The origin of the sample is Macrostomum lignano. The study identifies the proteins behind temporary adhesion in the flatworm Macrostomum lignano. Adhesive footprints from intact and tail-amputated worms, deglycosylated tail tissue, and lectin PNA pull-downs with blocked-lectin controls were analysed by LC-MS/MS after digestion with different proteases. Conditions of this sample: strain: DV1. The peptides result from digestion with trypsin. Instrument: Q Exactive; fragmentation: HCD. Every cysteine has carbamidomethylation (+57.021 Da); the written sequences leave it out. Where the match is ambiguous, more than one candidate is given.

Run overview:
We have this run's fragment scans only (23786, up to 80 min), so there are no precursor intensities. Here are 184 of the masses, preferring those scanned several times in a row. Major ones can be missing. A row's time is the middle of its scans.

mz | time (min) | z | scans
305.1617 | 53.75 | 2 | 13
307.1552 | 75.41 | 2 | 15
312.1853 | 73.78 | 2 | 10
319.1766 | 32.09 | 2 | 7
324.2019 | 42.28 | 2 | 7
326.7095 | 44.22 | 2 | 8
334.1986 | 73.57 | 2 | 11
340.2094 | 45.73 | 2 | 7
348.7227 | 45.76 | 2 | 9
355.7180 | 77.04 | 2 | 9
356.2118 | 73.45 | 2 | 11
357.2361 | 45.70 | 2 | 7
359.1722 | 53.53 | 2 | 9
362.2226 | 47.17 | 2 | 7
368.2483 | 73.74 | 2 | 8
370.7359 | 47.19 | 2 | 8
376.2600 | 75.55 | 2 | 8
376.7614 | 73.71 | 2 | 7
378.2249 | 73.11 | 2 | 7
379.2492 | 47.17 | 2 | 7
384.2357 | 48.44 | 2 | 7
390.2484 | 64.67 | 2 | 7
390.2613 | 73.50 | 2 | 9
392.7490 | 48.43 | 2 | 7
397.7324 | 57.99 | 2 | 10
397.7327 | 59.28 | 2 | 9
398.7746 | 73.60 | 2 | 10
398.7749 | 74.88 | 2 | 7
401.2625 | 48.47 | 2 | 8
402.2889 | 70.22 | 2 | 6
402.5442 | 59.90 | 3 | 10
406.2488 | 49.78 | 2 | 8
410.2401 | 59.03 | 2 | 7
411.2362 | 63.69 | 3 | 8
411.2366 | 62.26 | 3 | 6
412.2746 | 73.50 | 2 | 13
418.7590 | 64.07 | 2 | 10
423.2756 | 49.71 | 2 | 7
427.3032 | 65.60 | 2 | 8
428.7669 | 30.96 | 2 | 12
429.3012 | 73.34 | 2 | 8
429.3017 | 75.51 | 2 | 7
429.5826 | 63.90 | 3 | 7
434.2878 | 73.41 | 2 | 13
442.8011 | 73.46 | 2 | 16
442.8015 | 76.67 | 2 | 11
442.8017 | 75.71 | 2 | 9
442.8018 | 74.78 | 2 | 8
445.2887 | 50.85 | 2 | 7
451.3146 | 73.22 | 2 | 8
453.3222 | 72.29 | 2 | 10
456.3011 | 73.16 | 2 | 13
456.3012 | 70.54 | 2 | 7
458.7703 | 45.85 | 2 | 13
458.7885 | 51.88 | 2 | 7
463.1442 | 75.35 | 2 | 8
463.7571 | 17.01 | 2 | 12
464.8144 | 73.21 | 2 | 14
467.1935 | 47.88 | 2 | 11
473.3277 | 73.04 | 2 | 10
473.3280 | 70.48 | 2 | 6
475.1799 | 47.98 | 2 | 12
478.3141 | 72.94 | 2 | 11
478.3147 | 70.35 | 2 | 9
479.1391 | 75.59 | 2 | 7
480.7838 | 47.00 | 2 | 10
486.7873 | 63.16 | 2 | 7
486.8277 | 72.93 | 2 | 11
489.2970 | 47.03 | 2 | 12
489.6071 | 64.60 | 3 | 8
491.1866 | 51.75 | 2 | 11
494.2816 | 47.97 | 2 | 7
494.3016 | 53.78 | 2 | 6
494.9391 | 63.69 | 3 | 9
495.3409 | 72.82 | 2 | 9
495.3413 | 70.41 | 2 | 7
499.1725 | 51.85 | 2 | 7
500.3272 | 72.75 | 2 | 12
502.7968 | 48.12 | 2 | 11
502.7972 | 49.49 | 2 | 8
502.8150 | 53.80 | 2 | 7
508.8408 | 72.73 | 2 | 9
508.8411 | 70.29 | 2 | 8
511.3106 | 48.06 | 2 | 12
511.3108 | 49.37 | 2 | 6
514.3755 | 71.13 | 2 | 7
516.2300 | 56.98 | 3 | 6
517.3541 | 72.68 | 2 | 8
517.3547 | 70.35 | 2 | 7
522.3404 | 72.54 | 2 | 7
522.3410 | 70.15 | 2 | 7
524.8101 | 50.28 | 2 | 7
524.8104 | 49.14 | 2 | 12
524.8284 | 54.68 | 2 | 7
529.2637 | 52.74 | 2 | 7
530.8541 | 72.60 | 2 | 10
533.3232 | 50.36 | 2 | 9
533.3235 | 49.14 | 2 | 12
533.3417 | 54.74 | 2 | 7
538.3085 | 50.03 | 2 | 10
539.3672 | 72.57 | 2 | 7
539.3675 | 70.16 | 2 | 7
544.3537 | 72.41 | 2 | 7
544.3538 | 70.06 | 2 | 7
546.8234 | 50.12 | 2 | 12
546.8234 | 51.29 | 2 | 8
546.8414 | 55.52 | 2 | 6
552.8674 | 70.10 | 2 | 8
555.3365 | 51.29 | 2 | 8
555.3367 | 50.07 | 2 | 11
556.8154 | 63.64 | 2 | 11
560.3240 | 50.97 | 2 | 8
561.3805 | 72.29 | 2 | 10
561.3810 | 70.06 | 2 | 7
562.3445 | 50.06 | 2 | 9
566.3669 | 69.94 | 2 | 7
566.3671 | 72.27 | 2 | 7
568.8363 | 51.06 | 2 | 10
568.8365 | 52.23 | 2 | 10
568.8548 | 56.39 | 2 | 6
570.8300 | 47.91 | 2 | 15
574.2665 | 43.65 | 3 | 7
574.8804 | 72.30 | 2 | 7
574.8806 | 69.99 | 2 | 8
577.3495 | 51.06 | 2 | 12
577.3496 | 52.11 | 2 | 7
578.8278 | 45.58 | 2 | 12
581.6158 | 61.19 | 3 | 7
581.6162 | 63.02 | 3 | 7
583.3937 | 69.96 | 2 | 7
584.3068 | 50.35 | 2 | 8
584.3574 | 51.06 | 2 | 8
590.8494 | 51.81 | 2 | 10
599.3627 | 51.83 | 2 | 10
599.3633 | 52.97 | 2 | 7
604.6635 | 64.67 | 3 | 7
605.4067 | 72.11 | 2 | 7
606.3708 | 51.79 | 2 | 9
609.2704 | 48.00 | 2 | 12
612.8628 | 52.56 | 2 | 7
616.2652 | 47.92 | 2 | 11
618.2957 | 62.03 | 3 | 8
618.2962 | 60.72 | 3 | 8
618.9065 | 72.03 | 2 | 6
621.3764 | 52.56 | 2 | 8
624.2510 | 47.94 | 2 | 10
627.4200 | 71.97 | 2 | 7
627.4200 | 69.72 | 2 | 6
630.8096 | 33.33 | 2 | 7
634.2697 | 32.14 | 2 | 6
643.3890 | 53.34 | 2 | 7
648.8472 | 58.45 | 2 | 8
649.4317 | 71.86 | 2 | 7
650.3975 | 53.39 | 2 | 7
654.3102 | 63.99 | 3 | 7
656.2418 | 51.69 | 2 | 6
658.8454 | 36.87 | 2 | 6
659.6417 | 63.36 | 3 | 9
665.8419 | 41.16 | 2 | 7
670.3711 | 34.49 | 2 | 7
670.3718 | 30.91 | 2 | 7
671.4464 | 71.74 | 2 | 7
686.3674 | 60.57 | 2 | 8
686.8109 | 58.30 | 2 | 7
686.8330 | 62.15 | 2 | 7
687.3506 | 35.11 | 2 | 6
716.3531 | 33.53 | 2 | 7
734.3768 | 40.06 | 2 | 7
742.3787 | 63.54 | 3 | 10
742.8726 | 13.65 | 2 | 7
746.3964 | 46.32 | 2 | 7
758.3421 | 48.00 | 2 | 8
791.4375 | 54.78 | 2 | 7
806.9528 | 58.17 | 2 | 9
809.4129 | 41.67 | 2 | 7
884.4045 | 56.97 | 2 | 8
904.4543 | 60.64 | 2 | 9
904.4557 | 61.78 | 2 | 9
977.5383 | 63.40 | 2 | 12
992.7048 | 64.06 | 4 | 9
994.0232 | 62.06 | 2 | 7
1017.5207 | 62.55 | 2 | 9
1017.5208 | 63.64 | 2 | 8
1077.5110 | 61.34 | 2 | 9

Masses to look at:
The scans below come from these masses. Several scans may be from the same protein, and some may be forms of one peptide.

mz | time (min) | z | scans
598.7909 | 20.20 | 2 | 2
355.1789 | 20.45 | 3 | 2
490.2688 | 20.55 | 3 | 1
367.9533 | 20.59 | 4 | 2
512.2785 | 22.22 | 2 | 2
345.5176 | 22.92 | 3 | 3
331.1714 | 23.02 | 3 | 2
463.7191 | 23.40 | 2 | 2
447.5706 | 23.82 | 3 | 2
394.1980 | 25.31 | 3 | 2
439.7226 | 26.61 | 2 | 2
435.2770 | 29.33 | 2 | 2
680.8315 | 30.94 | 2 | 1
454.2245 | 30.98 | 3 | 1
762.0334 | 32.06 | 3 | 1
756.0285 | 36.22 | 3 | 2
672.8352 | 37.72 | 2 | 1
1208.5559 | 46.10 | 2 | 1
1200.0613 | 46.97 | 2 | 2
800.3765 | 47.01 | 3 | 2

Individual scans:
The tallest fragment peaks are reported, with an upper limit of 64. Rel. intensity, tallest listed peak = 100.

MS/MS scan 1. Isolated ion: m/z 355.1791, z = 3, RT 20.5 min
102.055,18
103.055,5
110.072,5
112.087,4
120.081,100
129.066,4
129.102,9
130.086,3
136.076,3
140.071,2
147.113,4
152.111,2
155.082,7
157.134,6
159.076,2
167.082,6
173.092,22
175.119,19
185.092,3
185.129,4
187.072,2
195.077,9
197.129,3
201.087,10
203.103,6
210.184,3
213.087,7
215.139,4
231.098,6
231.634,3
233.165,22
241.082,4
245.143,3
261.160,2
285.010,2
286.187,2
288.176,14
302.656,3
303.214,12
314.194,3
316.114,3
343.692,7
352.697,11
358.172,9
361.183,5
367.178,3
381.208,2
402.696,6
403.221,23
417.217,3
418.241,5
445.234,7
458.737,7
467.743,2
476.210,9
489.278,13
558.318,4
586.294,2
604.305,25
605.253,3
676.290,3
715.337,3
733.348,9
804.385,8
Peak annotations: 175.12 = y1 | 231.63 = y3^2 | 288.18 = y4^2 | 352.70 = y5^2 | 403.22 = y6^2 | 467.74 = y7^2 | 314.19 = y2-17 | 445.23 = y3-17 | 558.32 = y4-17 | 343.69 = y5-18^2 | 458.74 = y7-18^2 | 241.08 = b2-18 | 102.06 = a1 | 231.10 = a2 | 112.09 = R-17 immonium
Peptide call: EETEIMRR [firm]
Source protein: VWFD domain-containing protein (A0A1I8JE62)
Likely co-fragmented peptide: FIAEDADRK (3+, m/z 355.52): 147.11 = y1 | 261.16 = b2 | 303.21 = y2 | 418.24 = y3 | 489.28 = y4 | 604.31 = y5 | 733.35 = y6 | 804.39 = y7

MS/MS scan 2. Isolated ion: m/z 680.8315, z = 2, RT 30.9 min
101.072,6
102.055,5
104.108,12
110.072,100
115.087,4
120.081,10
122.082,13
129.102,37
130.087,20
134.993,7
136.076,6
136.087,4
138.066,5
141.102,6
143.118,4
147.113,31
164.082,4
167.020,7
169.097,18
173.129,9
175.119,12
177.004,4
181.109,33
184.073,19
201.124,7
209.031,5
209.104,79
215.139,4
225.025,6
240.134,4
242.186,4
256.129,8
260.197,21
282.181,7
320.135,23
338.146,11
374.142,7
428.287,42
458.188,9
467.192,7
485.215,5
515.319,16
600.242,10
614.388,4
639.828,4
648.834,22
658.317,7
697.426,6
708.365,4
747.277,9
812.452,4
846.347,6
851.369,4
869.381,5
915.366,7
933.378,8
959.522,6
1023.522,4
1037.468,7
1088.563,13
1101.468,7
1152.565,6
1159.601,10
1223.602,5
Peak annotations: 147.11 = y1 | 260.20 = y2 | 428.29 = y4 | 515.32 = y5 | 614.39 = y6 | 1023.52 = y9 | 1152.57 = y10 | 1223.60 = y11 | 209.10 = b2 | 338.15 = b3 | 485.22 = b4 | 600.24 = b5 | 747.28 = b6 | 374.14 = b6^2 | 846.35 = b7 | 933.38 = b8 | 467.19 = b8^2 | 1101.47 = b10 | 129.10 = y1-18 | 130.09 = y1-17 | 242.19 = y2-18 | 697.43 = y7-64 | 812.45 = y8-64 | 959.52 = y9-64 | 1088.56 = y10-64 | 1159.60 = y11-64 | 320.14 = b3-18 | 869.38 = b8-64 | 915.37 = b8-18 | 458.19 = b8-18^2 | 1037.47 = b10-64 | 181.11 = a2 | 648.83 = parent-64^2 | 141.10 = internal-PA-28 | 169.10 = internal-PA | 256.13 = internal-SPA | 282.18 = internal-PAL | 102.06 = E immonium | 110.07 = H immonium | 120.08 = F immonium
Peptide call: HAEFDM[Oxidation]VSPALK [firm]
Source protein: VWFD domain-containing protein (A0A1I8JE62)

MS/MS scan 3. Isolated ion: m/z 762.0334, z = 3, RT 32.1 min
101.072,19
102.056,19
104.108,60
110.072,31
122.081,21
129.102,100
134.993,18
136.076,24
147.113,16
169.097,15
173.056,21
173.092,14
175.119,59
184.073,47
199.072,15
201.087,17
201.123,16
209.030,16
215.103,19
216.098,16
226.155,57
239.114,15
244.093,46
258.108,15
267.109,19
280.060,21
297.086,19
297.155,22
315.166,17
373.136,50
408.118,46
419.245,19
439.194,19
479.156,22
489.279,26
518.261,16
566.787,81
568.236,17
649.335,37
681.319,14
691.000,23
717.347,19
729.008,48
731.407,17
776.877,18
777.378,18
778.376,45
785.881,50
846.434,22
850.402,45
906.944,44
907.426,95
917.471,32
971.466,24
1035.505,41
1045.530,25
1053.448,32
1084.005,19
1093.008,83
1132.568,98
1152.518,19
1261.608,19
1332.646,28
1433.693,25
Peak annotations: 175.12 = y1 | 419.25 = y3 | 649.34 = y5 | 778.38 = y6 | 907.43 = y7 | 1035.51 = y8 | 518.26 = y8^2 | 1132.57 = y9 | 566.79 = y9^2 | 1261.61 = y10 | 1332.65 = y11 | 1433.69 = y12 | 717.35 = y12^2 | 785.88 = y13^2 | 850.40 = y14^2 | 906.94 = y15^2 | 971.47 = y16^2 | 1093.01 = y19^2 | 729.01 = y19^3 | 215.10 = b2 | 1152.52 = b11 | 776.88 = y13-18^2 | 1084.01 = y19-18^2 | 173.06 = internal-N[Deamidated]G | 173.09 = internal-TA | 201.09 = internal-AE | 226.16 = internal-PK | 239.11 = internal-HT | 244.09 = internal-N[Deamidated]GA | 258.11 = internal-GAE | 267.11 = internal-EH | 373.14 = internal-N[Deamidated]GAE | 439.19 = internal-EHTA | 102.06 = E immonium | 110.07 = H immonium | 777.38 = y13-18^2 iso1
Peptide call: VN[Deamidated]GAEIEHTAEPKEETEIMR [firm]
Source protein: VWFD domain-containing protein (A0A1I8JE62)

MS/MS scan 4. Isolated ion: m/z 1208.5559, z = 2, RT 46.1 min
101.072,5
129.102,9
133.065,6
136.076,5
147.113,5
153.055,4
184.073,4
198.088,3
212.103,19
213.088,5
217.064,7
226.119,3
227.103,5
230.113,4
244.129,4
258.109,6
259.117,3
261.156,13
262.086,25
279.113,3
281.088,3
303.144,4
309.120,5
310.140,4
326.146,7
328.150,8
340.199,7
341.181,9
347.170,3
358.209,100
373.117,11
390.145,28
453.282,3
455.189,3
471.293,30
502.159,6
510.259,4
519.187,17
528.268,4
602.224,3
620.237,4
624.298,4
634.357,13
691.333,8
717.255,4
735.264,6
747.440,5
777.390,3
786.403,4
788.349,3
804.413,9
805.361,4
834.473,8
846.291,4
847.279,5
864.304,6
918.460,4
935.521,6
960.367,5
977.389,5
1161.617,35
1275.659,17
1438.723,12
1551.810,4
Peak annotations: 147.11 = y1 | 261.16 = y2 | 358.21 = y3 | 471.29 = y4 | 634.36 = y5 | 747.44 = y6 | 834.47 = y7 | 935.52 = y8 | 1161.62 = y10 | 1275.66 = y11 | 1438.72 = y12 | 1551.81 = y13 | 262.09 = b2 | 390.15 = b3 | 519.19 = b4 | 620.24 = b5 | 735.26 = b6 | 864.30 = b7 | 977.39 = b8 | 129.10 = y1-18 | 244.13 = y2-17 | 340.20 = y3-18 | 341.18 = y3-17 | 453.28 = y4-18 | 198.09 = b2-64 | 326.15 = b3-64 | 373.12 = b3-17 | 455.19 = b4-64 | 502.16 = b4-17 | 602.22 = b5-18 | 717.26 = b6-18 | 846.29 = b7-18 | 847.28 = b7-17 | 960.37 = b8-17 | 212.10 = internal-NP | 227.10 = internal-PE | 230.11 = internal-QE-28 | 258.11 = internal-QE | 310.14 = internal-PET-18 | 328.15 = internal-PET | 528.27 = internal-PETSL | 691.33 = internal-PETSLY | 101.07 = Q immonium | 136.08 = Y immonium
Peptide call: M[Oxidation]NQETDELYNPETSLYLPNK via the M+1 peak [firm]
Source protein: VWFD domain-containing protein (A0A1I8JE62)

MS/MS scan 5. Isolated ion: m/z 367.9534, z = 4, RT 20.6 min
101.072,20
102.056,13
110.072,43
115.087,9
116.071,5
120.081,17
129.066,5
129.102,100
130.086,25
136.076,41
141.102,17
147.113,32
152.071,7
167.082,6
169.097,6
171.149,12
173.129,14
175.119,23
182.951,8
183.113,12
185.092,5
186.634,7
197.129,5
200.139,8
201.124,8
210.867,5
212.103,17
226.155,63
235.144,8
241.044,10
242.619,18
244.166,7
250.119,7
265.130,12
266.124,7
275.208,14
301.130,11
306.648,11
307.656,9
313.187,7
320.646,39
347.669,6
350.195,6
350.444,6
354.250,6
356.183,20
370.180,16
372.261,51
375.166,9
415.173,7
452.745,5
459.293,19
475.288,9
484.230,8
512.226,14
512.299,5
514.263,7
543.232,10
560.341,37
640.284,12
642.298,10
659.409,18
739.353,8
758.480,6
Peak annotations: 147.11 = y1 | 275.21 = y2 | 372.26 = y3 | 186.63 = y3^2 | 459.29 = y4 | 560.34 = y5 | 659.41 = y6 | 758.48 = y7 | 512.30 = y9^2 | 350.20 = y12^4 | 169.10 = b2 | 129.10 = y1-18 | 130.09 = y1-17 | 354.25 = y3-18 | 265.13 = b3-18 | 141.10 = a2 | 313.19 = internal-SPK | 375.17 = internal-PNY | 415.17 = internal-NYH | 512.23 = internal-PNYH | 543.23 = internal-NYHQ | 640.28 = internal-PNYHQ | 739.35 = internal-PNYHQV | 101.07 = Q immonium | 110.07 = H immonium | 136.08 = Y immonium | 350.44 = y12^4 iso1
Peptide call: APNYHQVVTSPKK [firm]
Source protein: VWFD domain-containing protein (A0A1I8JE62)

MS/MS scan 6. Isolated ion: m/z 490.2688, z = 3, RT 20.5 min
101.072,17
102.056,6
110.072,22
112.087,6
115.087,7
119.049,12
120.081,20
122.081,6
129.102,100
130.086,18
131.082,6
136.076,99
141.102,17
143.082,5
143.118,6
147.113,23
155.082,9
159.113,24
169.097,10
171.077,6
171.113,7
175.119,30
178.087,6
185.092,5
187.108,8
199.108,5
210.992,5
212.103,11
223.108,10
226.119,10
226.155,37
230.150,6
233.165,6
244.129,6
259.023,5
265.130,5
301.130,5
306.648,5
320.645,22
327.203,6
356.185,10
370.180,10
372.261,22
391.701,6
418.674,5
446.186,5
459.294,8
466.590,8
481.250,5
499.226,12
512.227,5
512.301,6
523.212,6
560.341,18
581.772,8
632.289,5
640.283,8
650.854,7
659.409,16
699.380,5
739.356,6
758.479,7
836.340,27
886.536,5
The same neutral mass as scan 5, in a different charge state and at about the same time. The peaks in common include that scan's b2, y1, y3, y4, y5, y6, y7 and y9^2.
Peak annotations: 147.11 = y1 | 372.26 = y3 | 459.29 = y4 | 230.15 = y4^2 | 560.34 = y5 | 659.41 = y6 | 758.48 = y7 | 886.54 = y8 | 512.30 = y9^2 | 650.85 = y11^2 | 699.38 = y12^2 | 466.59 = y12^3 | 169.10 = b2 | 129.10 = y1-18 | 130.09 = y1-17 | 265.13 = b3-18 | 141.10 = a2 | 327.20 = internal-QVV | 512.23 = internal-PNYH | 640.28 = internal-PNYHQ | 739.36 = internal-PNYHQV | 101.07 = Q immonium | 110.07 = H immonium | 136.08 = Y immonium
Peptide call: APNYHQVVTSPKK [firm]
Source protein: VWFD domain-containing protein (A0A1I8JE62)

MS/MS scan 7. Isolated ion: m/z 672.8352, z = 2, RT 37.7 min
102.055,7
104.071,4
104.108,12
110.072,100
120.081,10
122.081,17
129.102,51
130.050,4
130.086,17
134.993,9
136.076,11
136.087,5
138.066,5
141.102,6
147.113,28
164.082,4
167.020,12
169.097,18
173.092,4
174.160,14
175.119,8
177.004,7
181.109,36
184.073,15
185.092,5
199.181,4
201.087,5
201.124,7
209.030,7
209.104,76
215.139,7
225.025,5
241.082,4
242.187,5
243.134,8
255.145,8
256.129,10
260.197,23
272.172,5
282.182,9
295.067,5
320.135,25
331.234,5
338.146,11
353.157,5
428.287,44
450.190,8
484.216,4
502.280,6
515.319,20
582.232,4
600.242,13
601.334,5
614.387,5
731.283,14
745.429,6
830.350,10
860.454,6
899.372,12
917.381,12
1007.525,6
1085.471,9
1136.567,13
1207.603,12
Compared with scan 2, this peptide measures about 15.99 Da lighter. The peaks in common include scan 2's b2, b3, b5, y1, y2, y4, y5 and y6. Moved by the same mass: scan 2's b6 to 731.28, b7 to 830.35, b8 to 917.38, b10 to 1085.47, y9 to 1007.53.
Peak annotations: 147.11 = y1 | 260.20 = y2 | 331.23 = y3 | 428.29 = y4 | 515.32 = y5 | 614.39 = y6 | 745.43 = y7 | 860.45 = y8 | 1007.53 = y9 | 1136.57 = y10 | 1207.60 = y11 | 209.10 = b2 | 338.15 = b3 | 600.24 = b5 | 731.28 = b6 | 830.35 = b7 | 917.38 = b8 | 1085.47 = b10 | 129.10 = y1-18 | 130.09 = y1-17 | 242.19 = y2-18 | 320.14 = b3-18 | 582.23 = b5-18 | 899.37 = b8-18 | 450.19 = b8-18^2 | 181.11 = a2 | 141.10 = internal-PA-28 | 169.10 = internal-PA | 173.09 = internal-AE-28 | 185.09 = internal-SP | 201.09 = internal-AE | 256.13 = internal-SPA | 282.18 = internal-PAL | 102.06 = E immonium | 110.07 = H immonium | 120.08 = F immonium
Peptide call: HAEFDMVSPALK [firm]
Source protein: VWFD domain-containing protein (A0A1I8JE62)

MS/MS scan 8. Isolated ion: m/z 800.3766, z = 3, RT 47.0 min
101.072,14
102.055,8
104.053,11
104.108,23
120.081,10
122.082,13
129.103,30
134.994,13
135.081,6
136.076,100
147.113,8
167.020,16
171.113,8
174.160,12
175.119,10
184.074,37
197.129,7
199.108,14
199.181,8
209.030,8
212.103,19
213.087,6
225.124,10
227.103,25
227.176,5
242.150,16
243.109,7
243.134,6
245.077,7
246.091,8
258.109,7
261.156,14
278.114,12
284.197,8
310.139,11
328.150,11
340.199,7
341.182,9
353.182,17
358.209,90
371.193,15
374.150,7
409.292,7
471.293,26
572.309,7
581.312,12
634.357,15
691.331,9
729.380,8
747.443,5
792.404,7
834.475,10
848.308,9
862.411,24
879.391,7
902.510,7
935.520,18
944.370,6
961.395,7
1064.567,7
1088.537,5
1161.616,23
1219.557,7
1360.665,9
Peak annotations: 147.11 = y1 | 261.16 = y2 | 358.21 = y3 | 471.29 = y4 | 634.36 = y5 | 747.44 = y6 | 834.48 = y7 | 935.52 = y8 | 1064.57 = y9 | 1161.62 = y10 | 581.31 = y10^2 | 246.09 = b2 | 374.15 = b3 | 848.31 = b7 | 961.40 = b8 | 129.10 = y1-18 | 340.20 = y3-18 | 341.18 = y3-17 | 572.31 = y10-18^2 | 944.37 = b8-17 | 199.11 = internal-PE-28 | 212.10 = internal-NP | 225.12 = internal-EL-18 | 227.10 = internal-PE | 243.11 = internal-NQ | 243.13 = internal-EL | 245.08 = internal-DE | 258.11 = internal-QE | 278.11 = internal-YN | 310.14 = internal-PET-18 | 328.15 = internal-PET | 691.33 = internal-PETSLY | 101.07 = Q immonium | 102.06 = E immonium | 104.05 = M immonium | 136.08 = Y immonium
Peptide call: MNQETDELYNPETSLYLPNK [firm]
Source protein: VWFD domain-containing protein (A0A1I8JE62)

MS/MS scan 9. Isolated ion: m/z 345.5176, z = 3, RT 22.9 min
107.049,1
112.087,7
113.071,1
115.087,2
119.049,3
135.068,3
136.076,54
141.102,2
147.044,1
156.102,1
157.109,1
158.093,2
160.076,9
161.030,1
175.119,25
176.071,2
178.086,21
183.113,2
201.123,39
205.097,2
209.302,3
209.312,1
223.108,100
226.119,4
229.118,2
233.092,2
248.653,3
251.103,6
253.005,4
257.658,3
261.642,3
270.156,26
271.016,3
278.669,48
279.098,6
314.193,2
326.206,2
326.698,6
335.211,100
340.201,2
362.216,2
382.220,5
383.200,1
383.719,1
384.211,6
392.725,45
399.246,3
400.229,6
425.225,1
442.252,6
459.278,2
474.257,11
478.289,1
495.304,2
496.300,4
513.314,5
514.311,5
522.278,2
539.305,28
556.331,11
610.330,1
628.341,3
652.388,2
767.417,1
Peak annotations: 175.12 = y1 | 459.28 = y3 | 556.33 = y4 | 278.67 = y4^2 | 335.21 = y5^2 | 392.73 = y6^2 | 474.26 = y7^2 | 251.10 = b2 | 157.11 = y1-18 | 158.09 = y1-17 | 314.19 = y2-17 | 442.25 = y3-17 | 539.31 = y4-17 | 270.16 = y4-17^2 | 652.39 = y5-17 | 326.70 = y5-17^2 | 767.42 = y6-17 | 383.72 = y6-18^2 | 384.21 = y6-17^2 | 233.09 = b2-18 | 223.11 = a2 | 201.12 = internal-DL-28 | 226.12 = internal-PQ | 229.12 = internal-DL | 279.10 = internal-YD | 382.22 = internal-PQR | 495.30 = internal-LPQR | 112.09 = R-17 immonium | 136.08 = Y immonium
Peptide call: SYDLPQRR [firm]
Source protein: VWFD domain-containing protein (A0A1I8JE62)

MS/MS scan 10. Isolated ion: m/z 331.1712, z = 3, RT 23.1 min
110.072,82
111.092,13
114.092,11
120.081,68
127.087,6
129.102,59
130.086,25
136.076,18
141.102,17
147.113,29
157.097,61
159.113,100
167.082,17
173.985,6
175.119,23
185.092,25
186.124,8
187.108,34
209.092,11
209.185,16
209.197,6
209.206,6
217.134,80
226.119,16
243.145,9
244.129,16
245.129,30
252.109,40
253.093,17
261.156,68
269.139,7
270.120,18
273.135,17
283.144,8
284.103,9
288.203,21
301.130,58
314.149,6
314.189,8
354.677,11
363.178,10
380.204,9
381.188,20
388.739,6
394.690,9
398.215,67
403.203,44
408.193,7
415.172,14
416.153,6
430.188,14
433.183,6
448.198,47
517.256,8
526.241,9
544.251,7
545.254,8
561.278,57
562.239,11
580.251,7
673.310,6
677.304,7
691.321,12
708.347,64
Peak annotations: 147.11 = y1 | 261.16 = y2 | 398.22 = y3 | 561.28 = y4 | 708.35 = y5 | 354.68 = y5^2 | 403.20 = y6^2 | 269.14 = y6^3 | 187.11 = b2 | 129.10 = y1-18 | 130.09 = y1-17 | 243.15 = y2-18 | 244.13 = y2-17 | 380.20 = y3-18 | 381.19 = y3-17 | 544.25 = y4-17 | 691.32 = y5-17 | 394.69 = y6-17^2 | 159.11 = a2 | 157.10 = internal-SP-28 | 167.08 = internal-SP-18 | 185.09 = internal-SP | 217.13 = internal-PF-28 | 245.13 = internal-PF | 252.11 = internal-HN | 273.14 = internal-YH-28 | 301.13 = internal-YH | 408.19 = internal-PFY | 415.17 = internal-YHN | 448.20 = internal-FYH | 545.25 = internal-PFYH | 562.24 = internal-FYHN | 110.07 = H immonium | 120.08 = F immonium | 136.08 = Y immonium
Peptide call: VSPFYHNK [firm]
Source protein: VWFD domain-containing protein (A0A1I8JE62)

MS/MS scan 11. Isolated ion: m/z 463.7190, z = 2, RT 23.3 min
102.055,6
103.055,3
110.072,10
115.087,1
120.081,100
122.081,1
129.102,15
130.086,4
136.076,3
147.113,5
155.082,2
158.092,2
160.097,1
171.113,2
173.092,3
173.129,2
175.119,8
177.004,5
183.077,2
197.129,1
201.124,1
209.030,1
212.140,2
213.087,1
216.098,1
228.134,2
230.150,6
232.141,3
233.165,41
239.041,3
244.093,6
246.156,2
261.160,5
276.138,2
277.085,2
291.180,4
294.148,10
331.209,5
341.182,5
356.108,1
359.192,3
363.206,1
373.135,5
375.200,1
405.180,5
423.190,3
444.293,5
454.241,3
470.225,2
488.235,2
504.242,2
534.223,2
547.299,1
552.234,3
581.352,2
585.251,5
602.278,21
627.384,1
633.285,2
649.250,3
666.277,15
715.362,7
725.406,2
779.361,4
Peak annotations: 147.11 = y1 | 294.15 = y2 | 423.19 = y3 | 552.23 = y4 | 666.28 = y5 | 779.36 = y6 | 261.16 = b2 | 375.20 = b3 | 504.24 = b4 | 633.29 = b5 | 129.10 = y1-18 | 130.09 = y1-17 | 230.15 = y2-64 | 276.14 = y2-18 | 359.19 = y3-64 | 405.18 = y3-18 | 488.24 = y4-64 | 534.22 = y4-18 | 602.28 = y5-64 | 649.25 = y5-17 | 715.36 = y6-64 | 233.17 = a2 | 216.10 = internal-NE-28 | 228.13 = internal-LN | 244.09 = internal-NE | 277.09 = internal-EM[Oxidation] | 373.14 = internal-NEE | 102.06 = E immonium | 120.08 = F immonium
Peptide call: FLNEEM[Oxidation]K [firm]
Source protein: VWFD domain-containing protein (A0A1I8JE62)

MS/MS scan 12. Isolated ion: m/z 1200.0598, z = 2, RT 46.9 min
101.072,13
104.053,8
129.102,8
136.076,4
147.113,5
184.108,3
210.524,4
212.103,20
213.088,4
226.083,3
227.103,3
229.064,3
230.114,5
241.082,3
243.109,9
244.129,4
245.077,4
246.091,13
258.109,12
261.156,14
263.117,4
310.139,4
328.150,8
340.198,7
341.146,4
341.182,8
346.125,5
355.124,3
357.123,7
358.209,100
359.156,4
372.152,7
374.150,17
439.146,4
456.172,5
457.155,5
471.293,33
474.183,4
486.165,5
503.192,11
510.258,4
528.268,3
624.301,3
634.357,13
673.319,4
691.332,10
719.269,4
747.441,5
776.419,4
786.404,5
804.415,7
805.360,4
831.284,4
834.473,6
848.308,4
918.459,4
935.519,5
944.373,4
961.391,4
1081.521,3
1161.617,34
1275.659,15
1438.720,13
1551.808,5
Same neutral mass as scan 8, in a different charge state and at about the same time. Shared peaks include scan 8's y2, y3, y4, y5, y6, y7, y8 and y10.
Peak annotations: 147.11 = y1 | 261.16 = y2 | 358.21 = y3 | 471.29 = y4 | 634.36 = y5 | 747.44 = y6 | 834.47 = y7 | 935.52 = y8 | 1161.62 = y10 | 1275.66 = y11 | 1438.72 = y12 | 1551.81 = y13 | 246.09 = b2 | 374.15 = b3 | 503.19 = b4 | 719.27 = b6 | 848.31 = b7 | 961.39 = b8 | 129.10 = y1-18 | 244.13 = y2-17 | 340.20 = y3-18 | 341.18 = y3-17 | 229.06 = b2-17 | 357.12 = b3-17 | 486.17 = b4-17 | 831.28 = b7-17 | 944.37 = b8-17 | 184.11 = internal-NP-28 | 212.10 = internal-NP | 227.10 = internal-PE | 230.11 = internal-QE-28 | 243.11 = internal-NQ | 245.08 = internal-DE | 258.11 = internal-QE | 310.14 = internal-PET-18 | 328.15 = internal-PET | 341.15 = internal-NPE | 346.13 = internal-ETD | 359.16 = internal-QET | 372.15 = internal-NQE | 474.18 = internal-QETD | 528.27 = internal-PETSL | 691.33 = internal-PETSLY | 101.07 = Q immonium | 104.05 = M immonium | 136.08 = Y immonium
Peptide call: MNQETDELYNPETSLYLPNK [firm]
Source protein: VWFD domain-containing protein (A0A1I8JE62)

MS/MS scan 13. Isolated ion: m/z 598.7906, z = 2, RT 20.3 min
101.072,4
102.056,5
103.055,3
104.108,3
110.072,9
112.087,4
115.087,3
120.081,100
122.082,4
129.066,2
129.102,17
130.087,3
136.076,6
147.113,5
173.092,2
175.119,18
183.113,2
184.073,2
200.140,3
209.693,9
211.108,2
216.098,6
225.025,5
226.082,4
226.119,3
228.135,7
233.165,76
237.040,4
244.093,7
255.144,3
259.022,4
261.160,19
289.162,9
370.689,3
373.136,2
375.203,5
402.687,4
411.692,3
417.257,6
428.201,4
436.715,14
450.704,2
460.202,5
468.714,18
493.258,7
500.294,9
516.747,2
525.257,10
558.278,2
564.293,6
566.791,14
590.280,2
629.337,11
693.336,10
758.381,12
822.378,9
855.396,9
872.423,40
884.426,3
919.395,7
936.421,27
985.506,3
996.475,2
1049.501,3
Compared with scan 11, the neutral mass is about 270.14 Da heavier. Shared peaks include that scan's b2 and b3. Moved by the same mass: scan 11's y1 to 417.26 (y3 here), y2 to 564.29 (y4 here), y3 to 693.34 (y5 here), y4 to 822.38 (y6 here), y5 to 936.42 (y7 here).
Peak annotations: 175.12 = y1 | 289.16 = y2 | 417.26 = y3 | 564.29 = y4 | 693.34 = y5 | 822.38 = y6 | 411.69 = y6^2 | 936.42 = y7 | 468.71 = y7^2 | 1049.50 = y8 | 525.26 = y8^2 | 261.16 = b2 | 375.20 = b3 | 500.29 = y4-64 | 629.34 = y5-64 | 758.38 = y6-64 | 402.69 = y6-18^2 | 872.42 = y7-64 | 919.40 = y7-17 | 436.72 = y7-64^2 | 460.20 = y7-17^2 | 985.51 = y8-64 | 493.26 = y8-64^2 | 516.75 = y8-17^2 | 233.17 = a2 | 566.79 = parent-64^2 | 590.28 = parent-17^2 | 200.14 = internal-LN-28 | 216.10 = internal-NE-28 | 226.08 = internal-NE-18 | 228.14 = internal-LN | 244.09 = internal-NE | 373.14 = internal-NEE | 102.06 = E immonium | 112.09 = R-17 immonium | 120.08 = F immonium
Peptide call: FLNEEM[Oxidation]KNR [firm]
Source protein: VWFD domain-containing protein (A0A1I8JE62)

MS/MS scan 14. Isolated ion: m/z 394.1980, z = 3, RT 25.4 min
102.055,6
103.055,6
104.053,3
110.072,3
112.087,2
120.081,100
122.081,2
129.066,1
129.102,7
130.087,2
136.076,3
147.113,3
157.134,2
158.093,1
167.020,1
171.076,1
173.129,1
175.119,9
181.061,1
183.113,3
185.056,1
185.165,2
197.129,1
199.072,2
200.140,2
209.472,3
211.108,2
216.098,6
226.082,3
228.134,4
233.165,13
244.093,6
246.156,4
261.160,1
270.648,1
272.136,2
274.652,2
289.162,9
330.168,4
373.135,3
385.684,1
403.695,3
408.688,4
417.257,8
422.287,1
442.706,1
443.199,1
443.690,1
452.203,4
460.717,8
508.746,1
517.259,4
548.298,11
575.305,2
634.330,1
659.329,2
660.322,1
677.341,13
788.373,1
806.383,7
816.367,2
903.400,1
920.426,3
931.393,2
Compared with scan 13, this peptide measures about 15.99 Da lighter. The peaks in common include that scan's b2, y1, y2 and y3. Shifted by that mass, divided by the ion's charge: scan 13's y4 to 548.30, y5 to 677.34, y6 to 806.38, y6^2 to 403.70, y7 to 920.43.
Peak annotations: 175.12 = y1 | 289.16 = y2 | 417.26 = y3 | 548.30 = y4 | 274.65 = y4^2 | 677.34 = y5 | 806.38 = y6 | 403.70 = y6^2 | 920.43 = y7 | 460.72 = y7^2 | 517.26 = y8^2 | 261.16 = b2 | 158.09 = y1-17 | 272.14 = y2-17 | 659.33 = y5-18 | 330.17 = y5-18^2 | 788.37 = y6-18 | 903.40 = y7-17 | 452.20 = y7-17^2 | 508.75 = y8-17^2 | 233.17 = a2 | 200.14 = internal-LN-28 | 216.10 = internal-NE-28 | 226.08 = internal-NE-18 | 228.13 = internal-LN | 244.09 = internal-NE | 373.14 = internal-NEE | 102.06 = E immonium | 104.05 = M immonium | 112.09 = R-17 immonium | 120.08 = F immonium
Peptide call: FLNEEMKNR [firm]
Source protein: VWFD domain-containing protein (A0A1I8JE62)

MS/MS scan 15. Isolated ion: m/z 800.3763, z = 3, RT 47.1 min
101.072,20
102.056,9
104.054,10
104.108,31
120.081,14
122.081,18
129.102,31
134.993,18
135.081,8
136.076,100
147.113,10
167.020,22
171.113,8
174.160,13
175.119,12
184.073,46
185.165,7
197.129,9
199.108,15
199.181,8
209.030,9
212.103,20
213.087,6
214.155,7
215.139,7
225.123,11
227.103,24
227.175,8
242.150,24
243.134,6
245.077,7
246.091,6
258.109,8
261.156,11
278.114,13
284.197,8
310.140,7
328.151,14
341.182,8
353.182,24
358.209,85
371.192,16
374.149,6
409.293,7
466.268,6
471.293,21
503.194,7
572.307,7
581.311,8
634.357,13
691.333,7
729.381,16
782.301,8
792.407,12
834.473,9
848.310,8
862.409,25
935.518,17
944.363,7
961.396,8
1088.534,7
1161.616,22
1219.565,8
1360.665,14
The same precursor as scan 8 and at about the same time. Shared peaks include that scan's y2, y3, y4, y5, y7, y8, y10 and y10^2.
Peak annotations: 147.11 = y1 | 261.16 = y2 | 358.21 = y3 | 471.29 = y4 | 634.36 = y5 | 834.47 = y7 | 935.52 = y8 | 1161.62 = y10 | 581.31 = y10^2 | 246.09 = b2 | 374.15 = b3 | 503.19 = b4 | 848.31 = b7 | 961.40 = b8 | 129.10 = y1-18 | 341.18 = y3-17 | 572.31 = y10-18^2 | 944.36 = b8-17 | 310.14 = internal-PET-18 | 328.15 = internal-PET | 691.33 = internal-PETSLY | 101.07 = Q immonium | 102.06 = E immonium | 104.05 = M immonium | 136.08 = Y immonium
Peptide call: MNQETDELYNPETSLYLPNK [firm]
Source protein: VWFD domain-containing protein (A0A1I8JE62)

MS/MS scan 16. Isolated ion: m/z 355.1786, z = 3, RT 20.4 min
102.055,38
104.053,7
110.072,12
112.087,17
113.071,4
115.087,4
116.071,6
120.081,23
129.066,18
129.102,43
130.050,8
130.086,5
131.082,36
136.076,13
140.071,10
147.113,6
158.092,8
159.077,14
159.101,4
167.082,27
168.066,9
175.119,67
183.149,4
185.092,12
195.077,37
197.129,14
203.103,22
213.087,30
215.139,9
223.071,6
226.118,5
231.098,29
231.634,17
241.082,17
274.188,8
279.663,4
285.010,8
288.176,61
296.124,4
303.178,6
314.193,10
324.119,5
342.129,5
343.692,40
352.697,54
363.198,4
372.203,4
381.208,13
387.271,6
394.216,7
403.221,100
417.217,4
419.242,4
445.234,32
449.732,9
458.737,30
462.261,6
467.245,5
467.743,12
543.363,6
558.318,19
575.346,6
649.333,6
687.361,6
Same precursor as scan 1 and at about the same time. Shared peaks include that scan's y1, y3^2, y4^2, y5^2, y6^2 and y7^2.
Peak annotations: 175.12 = y1 | 462.26 = y3 | 231.63 = y3^2 | 575.35 = y4 | 288.18 = y4^2 | 352.70 = y5^2 | 403.22 = y6^2 | 467.74 = y7^2 | 158.09 = y1-17 | 314.19 = y2-17 | 445.23 = y3-17 | 558.32 = y4-17 | 279.66 = y4-17^2 | 687.36 = y5-17 | 343.69 = y5-18^2 | 394.22 = y6-18^2 | 458.74 = y7-18^2 | 241.08 = b2-18 | 342.13 = b3-18 | 102.06 = a1 | 231.10 = a2 | 104.05 = M immonium | 112.09 = R-17 immonium
Peptide call: EETEIMRR [firm]
Source protein: VWFD domain-containing protein (A0A1I8JE62)

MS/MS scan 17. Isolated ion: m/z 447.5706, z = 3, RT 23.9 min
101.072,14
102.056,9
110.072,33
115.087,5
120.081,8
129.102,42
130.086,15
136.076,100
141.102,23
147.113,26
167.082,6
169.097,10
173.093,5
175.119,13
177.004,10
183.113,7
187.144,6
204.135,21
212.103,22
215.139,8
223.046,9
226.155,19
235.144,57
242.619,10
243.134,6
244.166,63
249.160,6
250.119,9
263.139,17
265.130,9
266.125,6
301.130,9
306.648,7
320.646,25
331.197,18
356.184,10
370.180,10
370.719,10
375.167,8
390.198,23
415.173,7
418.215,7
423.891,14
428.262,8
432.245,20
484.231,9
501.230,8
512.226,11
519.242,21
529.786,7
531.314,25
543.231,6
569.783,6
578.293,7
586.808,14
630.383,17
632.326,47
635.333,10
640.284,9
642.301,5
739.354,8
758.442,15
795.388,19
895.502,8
Compared with scan 5, this peptide measures about 128.09 Da lighter. Shared peaks include that scan's b2 and y1. Moved by the same mass: that scan's y3 to 244.17 (y2 here), y4 to 331.20 (y3 here), y5 to 432.25 (y4 here), y6 to 531.31 (y5 here), y7 to 630.38 (y6 here).
Peak annotations: 147.11 = y1 | 244.17 = y2 | 331.20 = y3 | 432.25 = y4 | 531.31 = y5 | 630.38 = y6 | 758.44 = y7 | 895.50 = y8 | 529.79 = y9^2 | 586.81 = y10^2 | 635.33 = y11^2 | 423.89 = y11^3 | 169.10 = b2 | 129.10 = y1-18 | 130.09 = y1-17 | 226.16 = y2-18 | 370.72 = y7-18^2 | 578.29 = y10-17^2 | 265.13 = b3-18 | 141.10 = a2 | 212.10 = internal-PN | 266.13 = internal-HQ | 301.13 = internal-YH | 375.17 = internal-PNY | 415.17 = internal-NYH | 512.23 = internal-PNYH | 543.23 = internal-NYHQ | 640.28 = internal-PNYHQ | 739.35 = internal-PNYHQV | 101.07 = Q immonium | 110.07 = H immonium | 136.08 = Y immonium
Peptide call: APNYHQVVTSPK [firm]
Source protein: VWFD domain-containing protein (A0A1I8JE62)

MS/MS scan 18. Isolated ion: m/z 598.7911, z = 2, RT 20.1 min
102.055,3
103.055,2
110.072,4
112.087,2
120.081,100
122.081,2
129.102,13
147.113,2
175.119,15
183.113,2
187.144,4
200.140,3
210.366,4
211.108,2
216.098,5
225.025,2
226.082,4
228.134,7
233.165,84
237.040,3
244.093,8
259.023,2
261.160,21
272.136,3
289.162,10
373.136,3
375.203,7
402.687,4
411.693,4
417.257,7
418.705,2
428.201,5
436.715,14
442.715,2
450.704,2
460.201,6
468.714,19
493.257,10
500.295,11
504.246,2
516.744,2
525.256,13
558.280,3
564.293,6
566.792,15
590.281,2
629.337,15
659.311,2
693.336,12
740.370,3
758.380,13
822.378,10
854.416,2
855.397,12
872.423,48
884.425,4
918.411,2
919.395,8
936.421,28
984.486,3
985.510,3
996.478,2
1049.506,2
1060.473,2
The same precursor as scan 13 and at about the same time. Recurring here: that scan's y4, y5, y6, y6^2, y7, y7^2, y8 and y8^2.
Peak annotations: 175.12 = y1 | 289.16 = y2 | 417.26 = y3 | 564.29 = y4 | 693.34 = y5 | 822.38 = y6 | 411.69 = y6^2 | 936.42 = y7 | 468.71 = y7^2 | 1049.51 = y8 | 525.26 = y8^2 | 261.16 = b2 | 375.20 = b3 | 504.25 = b4 | 272.14 = y2-17 | 500.30 = y4-64 | 629.34 = y5-64 | 758.38 = y6-64 | 402.69 = y6-18^2 | 872.42 = y7-64 | 918.41 = y7-18 | 919.40 = y7-17 | 436.72 = y7-64^2 | 460.20 = y7-17^2 | 985.51 = y8-64 | 493.26 = y8-64^2 | 516.74 = y8-17^2 | 233.17 = a2 | 566.79 = parent-64^2 | 590.28 = parent-17^2 | 200.14 = internal-LN-28 | 216.10 = internal-NE-28 | 226.08 = internal-NE-18 | 228.13 = internal-LN | 244.09 = internal-NE | 373.14 = internal-NEE | 102.06 = E immonium | 112.09 = R-17 immonium | 120.08 = F immonium
Peptide call: FLNEEM[Oxidation]KNR [firm]
Source protein: VWFD domain-containing protein (A0A1I8JE62)

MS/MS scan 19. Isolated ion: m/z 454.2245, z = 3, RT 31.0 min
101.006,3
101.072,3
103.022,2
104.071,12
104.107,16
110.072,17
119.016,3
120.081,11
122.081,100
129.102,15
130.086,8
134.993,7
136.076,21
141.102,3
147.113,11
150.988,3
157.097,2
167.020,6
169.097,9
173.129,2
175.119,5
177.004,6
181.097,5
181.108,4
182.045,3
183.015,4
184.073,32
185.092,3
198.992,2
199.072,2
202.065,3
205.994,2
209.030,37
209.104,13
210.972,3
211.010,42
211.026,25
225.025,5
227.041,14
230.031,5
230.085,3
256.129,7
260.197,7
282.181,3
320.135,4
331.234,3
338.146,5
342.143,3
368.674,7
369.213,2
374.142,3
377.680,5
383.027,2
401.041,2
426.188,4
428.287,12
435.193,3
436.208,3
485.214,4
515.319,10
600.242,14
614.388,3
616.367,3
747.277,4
The same neutral mass as scan 2, at another charge and at about the same time. Shared peaks include scan 2's b5, b6, b6^2, y1, y2, y4, y5 and y6.
Peak annotations: 147.11 = y1 | 260.20 = y2 | 331.23 = y3 | 428.29 = y4 | 515.32 = y5 | 614.39 = y6 | 209.10 = b2 | 338.15 = b3 | 485.21 = b4 | 600.24 = b5 | 747.28 = b6 | 374.14 = b6^2 | 129.10 = y1-18 | 130.09 = y1-17 | 320.14 = b3-18 | 181.11 = a2 | 256.13 = internal-SPA | 282.18 = internal-PAL | 369.21 = internal-SPAL | 110.07 = H immonium | 120.08 = F immonium
Peptide call: HAEFDM[Oxidation]VSPALK [firm]
Source protein: VWFD domain-containing protein (A0A1I8JE62)

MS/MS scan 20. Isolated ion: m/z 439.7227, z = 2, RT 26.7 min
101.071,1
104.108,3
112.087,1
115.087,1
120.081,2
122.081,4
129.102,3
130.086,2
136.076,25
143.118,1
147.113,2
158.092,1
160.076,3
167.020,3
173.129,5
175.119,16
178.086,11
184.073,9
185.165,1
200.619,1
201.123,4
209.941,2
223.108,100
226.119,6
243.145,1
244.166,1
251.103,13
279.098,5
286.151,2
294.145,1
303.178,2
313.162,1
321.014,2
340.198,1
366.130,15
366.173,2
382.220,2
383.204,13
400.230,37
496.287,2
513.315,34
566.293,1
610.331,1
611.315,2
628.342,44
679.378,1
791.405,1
Compared with scan 9, the neutral mass is about 156.10 Da lighter. Recurring here: that scan's b2 and y1. Shifted by that mass: that scan's y3 to 303.18 (y2 here), y4 to 400.23 (y3 here).
Peak annotations: 175.12 = y1 | 303.18 = y2 | 400.23 = y3 | 513.32 = y4 | 628.34 = y5 | 791.41 = y6 | 251.10 = b2 | 366.13 = b3 | 158.09 = y1-17 | 286.15 = y2-17 | 382.22 = y3-18 | 383.20 = y3-17 | 496.29 = y4-17 | 610.33 = y5-18 | 611.32 = y5-17 | 223.11 = a2 | 226.12 = internal-PQ | 279.10 = internal-YD | 101.07 = Q immonium | 112.09 = R-17 immonium | 136.08 = Y immonium
Peptide call: SYDLPQR [firm]
Source protein: VWFD domain-containing protein (A0A1I8JE62)

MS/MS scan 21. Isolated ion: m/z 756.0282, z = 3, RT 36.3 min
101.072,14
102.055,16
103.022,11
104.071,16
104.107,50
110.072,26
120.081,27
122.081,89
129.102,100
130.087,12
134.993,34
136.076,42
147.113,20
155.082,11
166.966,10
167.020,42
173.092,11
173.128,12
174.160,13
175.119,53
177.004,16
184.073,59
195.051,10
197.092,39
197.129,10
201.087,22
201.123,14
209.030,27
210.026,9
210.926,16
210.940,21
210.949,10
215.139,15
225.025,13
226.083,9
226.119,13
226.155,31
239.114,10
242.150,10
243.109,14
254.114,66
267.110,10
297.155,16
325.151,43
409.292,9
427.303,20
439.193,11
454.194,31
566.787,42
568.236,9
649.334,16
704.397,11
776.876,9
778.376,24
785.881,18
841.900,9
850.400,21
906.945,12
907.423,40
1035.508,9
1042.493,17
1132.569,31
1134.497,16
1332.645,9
Relative to scan 3, this peptide measures about 18.02 Da lighter. Recurring here: scan 3's y7, y8, y9, y9^2, y11, y13^2, y14^2 and y15^2. Moved by the same mass: scan 3's b2 to 197.09, b11 to 1134.50.
Peak annotations: 175.12 = y1 | 649.33 = y5 | 778.38 = y6 | 907.42 = y7 | 1035.51 = y8 | 1132.57 = y9 | 566.79 = y9^2 | 1332.65 = y11 | 785.88 = y13^2 | 850.40 = y14^2 | 906.95 = y15^2 | 197.09 = b2 | 254.11 = b3 | 325.15 = b4 | 454.19 = b5 | 1134.50 = b11 | 776.88 = y13-18^2 | 226.12 = a3 | 297.16 = a4 | 226.08 = internal-N[Ammonia-loss]GA | 439.19 = internal-EHTA | 102.06 = E immonium | 110.07 = H immonium
Peptide call: VN[Ammonia-loss]GAEIEHTAEPKEETEIMR [fair]
Source protein: VWFD domain-containing protein (A0A1I8JE62), if the peptide is right

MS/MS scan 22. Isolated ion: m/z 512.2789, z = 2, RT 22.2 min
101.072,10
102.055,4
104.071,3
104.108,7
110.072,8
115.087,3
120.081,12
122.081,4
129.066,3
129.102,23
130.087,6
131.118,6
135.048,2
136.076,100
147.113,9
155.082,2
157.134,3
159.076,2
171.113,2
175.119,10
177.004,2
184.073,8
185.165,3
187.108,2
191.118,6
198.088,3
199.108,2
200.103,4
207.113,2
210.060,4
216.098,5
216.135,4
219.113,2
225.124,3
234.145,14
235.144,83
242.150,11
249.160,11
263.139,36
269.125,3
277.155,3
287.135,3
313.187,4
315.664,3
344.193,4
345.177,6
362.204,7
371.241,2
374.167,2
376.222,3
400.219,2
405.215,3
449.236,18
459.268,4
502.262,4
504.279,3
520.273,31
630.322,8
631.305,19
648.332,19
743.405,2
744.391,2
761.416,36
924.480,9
Peak annotations: 147.11 = y1 | 234.15 = y2 | 362.20 = y3 | 449.24 = y4 | 225.12 = y4^2 | 520.27 = y5 | 648.33 = y6 | 761.42 = y7 | 924.48 = y8 | 263.14 = b2 | 376.22 = b3 | 504.28 = b4 | 129.10 = y1-18 | 130.09 = y1-17 | 216.14 = y2-18 | 344.19 = y3-18 | 345.18 = y3-17 | 502.26 = y5-18 | 630.32 = y6-18 | 631.31 = y6-17 | 315.66 = y6-18^2 | 743.41 = y7-18 | 744.39 = y7-17 | 235.14 = a2 | 159.08 = internal-AS | 198.09 = internal-SQ-18 | 200.10 = internal-QA | 216.10 = internal-SQ | 242.15 = internal-LQ | 249.16 = internal-YL-28 | 269.13 = internal-QAS-18 | 277.16 = internal-YL | 287.14 = internal-QAS | 313.19 = internal-LQA | 374.17 = internal-ASQS | 400.22 = internal-LQAS | 405.22 = internal-YLQ | 101.07 = Q immonium | 136.08 = Y immonium
Peptide call: VYLQASQSK [firm]
Source protein: VWFD domain-containing protein (A0A1I8JE62)

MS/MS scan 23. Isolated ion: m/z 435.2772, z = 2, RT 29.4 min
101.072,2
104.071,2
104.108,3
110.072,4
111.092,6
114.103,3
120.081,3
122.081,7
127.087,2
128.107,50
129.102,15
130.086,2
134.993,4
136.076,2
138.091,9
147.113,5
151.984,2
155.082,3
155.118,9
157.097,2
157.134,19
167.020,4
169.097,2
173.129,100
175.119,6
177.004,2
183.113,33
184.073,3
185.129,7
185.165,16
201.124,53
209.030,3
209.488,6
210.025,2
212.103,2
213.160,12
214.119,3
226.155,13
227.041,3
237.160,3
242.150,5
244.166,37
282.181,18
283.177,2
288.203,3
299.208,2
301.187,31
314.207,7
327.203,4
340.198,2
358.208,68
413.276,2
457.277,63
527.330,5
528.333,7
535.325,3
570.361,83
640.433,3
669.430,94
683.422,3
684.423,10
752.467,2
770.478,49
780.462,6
Peak annotations: 147.11 = y1 | 244.17 = y2 | 301.19 = y3 | 358.21 = y4 | 457.28 = y5 | 570.36 = y6 | 669.43 = y7 | 770.48 = y8 | 201.12 = b2 | 413.28 = b4 | 129.10 = y1-18 | 130.09 = y1-17 | 226.16 = y2-18 | 283.18 = y3-18 | 340.20 = y4-18 | 752.47 = y8-18 | 183.11 = b2-18 | 282.18 = b3-18 | 173.13 = a2 | 127.09 = internal-GP-28 | 155.08 = internal-GP | 157.10 = internal-VG | 185.17 = internal-VL-28 | 212.10 = internal-GGP | 213.16 = internal-VL | 214.12 = internal-VGG | 314.21 = internal-TVL | 327.20 = internal-LVGG
Peptide call: VTVLVGGPK [firm]
Source protein: VWFD domain-containing protein (A0A1I8JE62)

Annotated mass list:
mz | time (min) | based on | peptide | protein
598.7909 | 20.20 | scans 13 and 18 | FLNEEM[Oxidation]KNR | VWFD domain-containing protein (A0A1I8JE62)
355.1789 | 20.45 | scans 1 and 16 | EETEIMRR | VWFD domain-containing protein (A0A1I8JE62)
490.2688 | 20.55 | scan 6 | APNYHQVVTSPKK | VWFD domain-containing protein (A0A1I8JE62)
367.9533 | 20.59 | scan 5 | APNYHQVVTSPKK | VWFD domain-containing protein (A0A1I8JE62)
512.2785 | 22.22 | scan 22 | VYLQASQSK | VWFD domain-containing protein (A0A1I8JE62)
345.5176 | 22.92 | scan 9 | SYDLPQRR | VWFD domain-containing protein (A0A1I8JE62)
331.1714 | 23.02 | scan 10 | VSPFYHNK | VWFD domain-containing protein (A0A1I8JE62)
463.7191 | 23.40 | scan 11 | FLNEEM[Oxidation]K | VWFD domain-containing protein (A0A1I8JE62)
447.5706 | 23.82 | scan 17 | APNYHQVVTSPK | VWFD domain-containing protein (A0A1I8JE62)
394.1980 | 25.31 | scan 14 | FLNEEMKNR | VWFD domain-containing protein (A0A1I8JE62)
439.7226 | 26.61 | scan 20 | SYDLPQR | VWFD domain-containing protein (A0A1I8JE62)
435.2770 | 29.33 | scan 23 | VTVLVGGPK | VWFD domain-containing protein (A0A1I8JE62)
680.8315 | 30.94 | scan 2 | HAEFDM[Oxidation]VSPALK | VWFD domain-containing protein (A0A1I8JE62)
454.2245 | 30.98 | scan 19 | HAEFDM[Oxidation]VSPALK | VWFD domain-containing protein (A0A1I8JE62)
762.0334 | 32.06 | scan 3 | VN[Deamidated]GAEIEHTAEPKEETEIMR | VWFD domain-containing protein (A0A1I8JE62)
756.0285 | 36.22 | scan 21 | VN[Ammonia-loss]GAEIEHTAEPKEETEIMR (uncertain) | VWFD domain-containing protein (A0A1I8JE62), if the peptide is right
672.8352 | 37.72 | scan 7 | HAEFDMVSPALK | VWFD domain-containing protein (A0A1I8JE62)
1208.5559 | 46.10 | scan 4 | M[Oxidation]NQETDELYNPETSLYLPNK via the M+1 peak | VWFD domain-containing protein (A0A1I8JE62)
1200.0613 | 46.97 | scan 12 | MNQETDELYNPETSLYLPNK | VWFD domain-containing protein (A0A1I8JE62)
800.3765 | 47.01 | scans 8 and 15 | MNQETDELYNPETSLYLPNK | VWFD domain-containing protein (A0A1I8JE62)

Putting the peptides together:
- Scans 1, 2, 3, 4, 5, 6, 7, 8, 9, 10, 11, 12, 13, 14, 15, 16, 17, 18, 19, 20, 22 and 23: 13 peptides of VWFD domain-containing protein (A0A1I8JE62). These scans cover residues 1521-1541, 1574-1582, 1590-1597, 1615-1627, 1642-1661, 1666-1673, 1689-1700, 1724-1732 and 1875-1883 of its 2081 residues. Scan 21 may belong here too.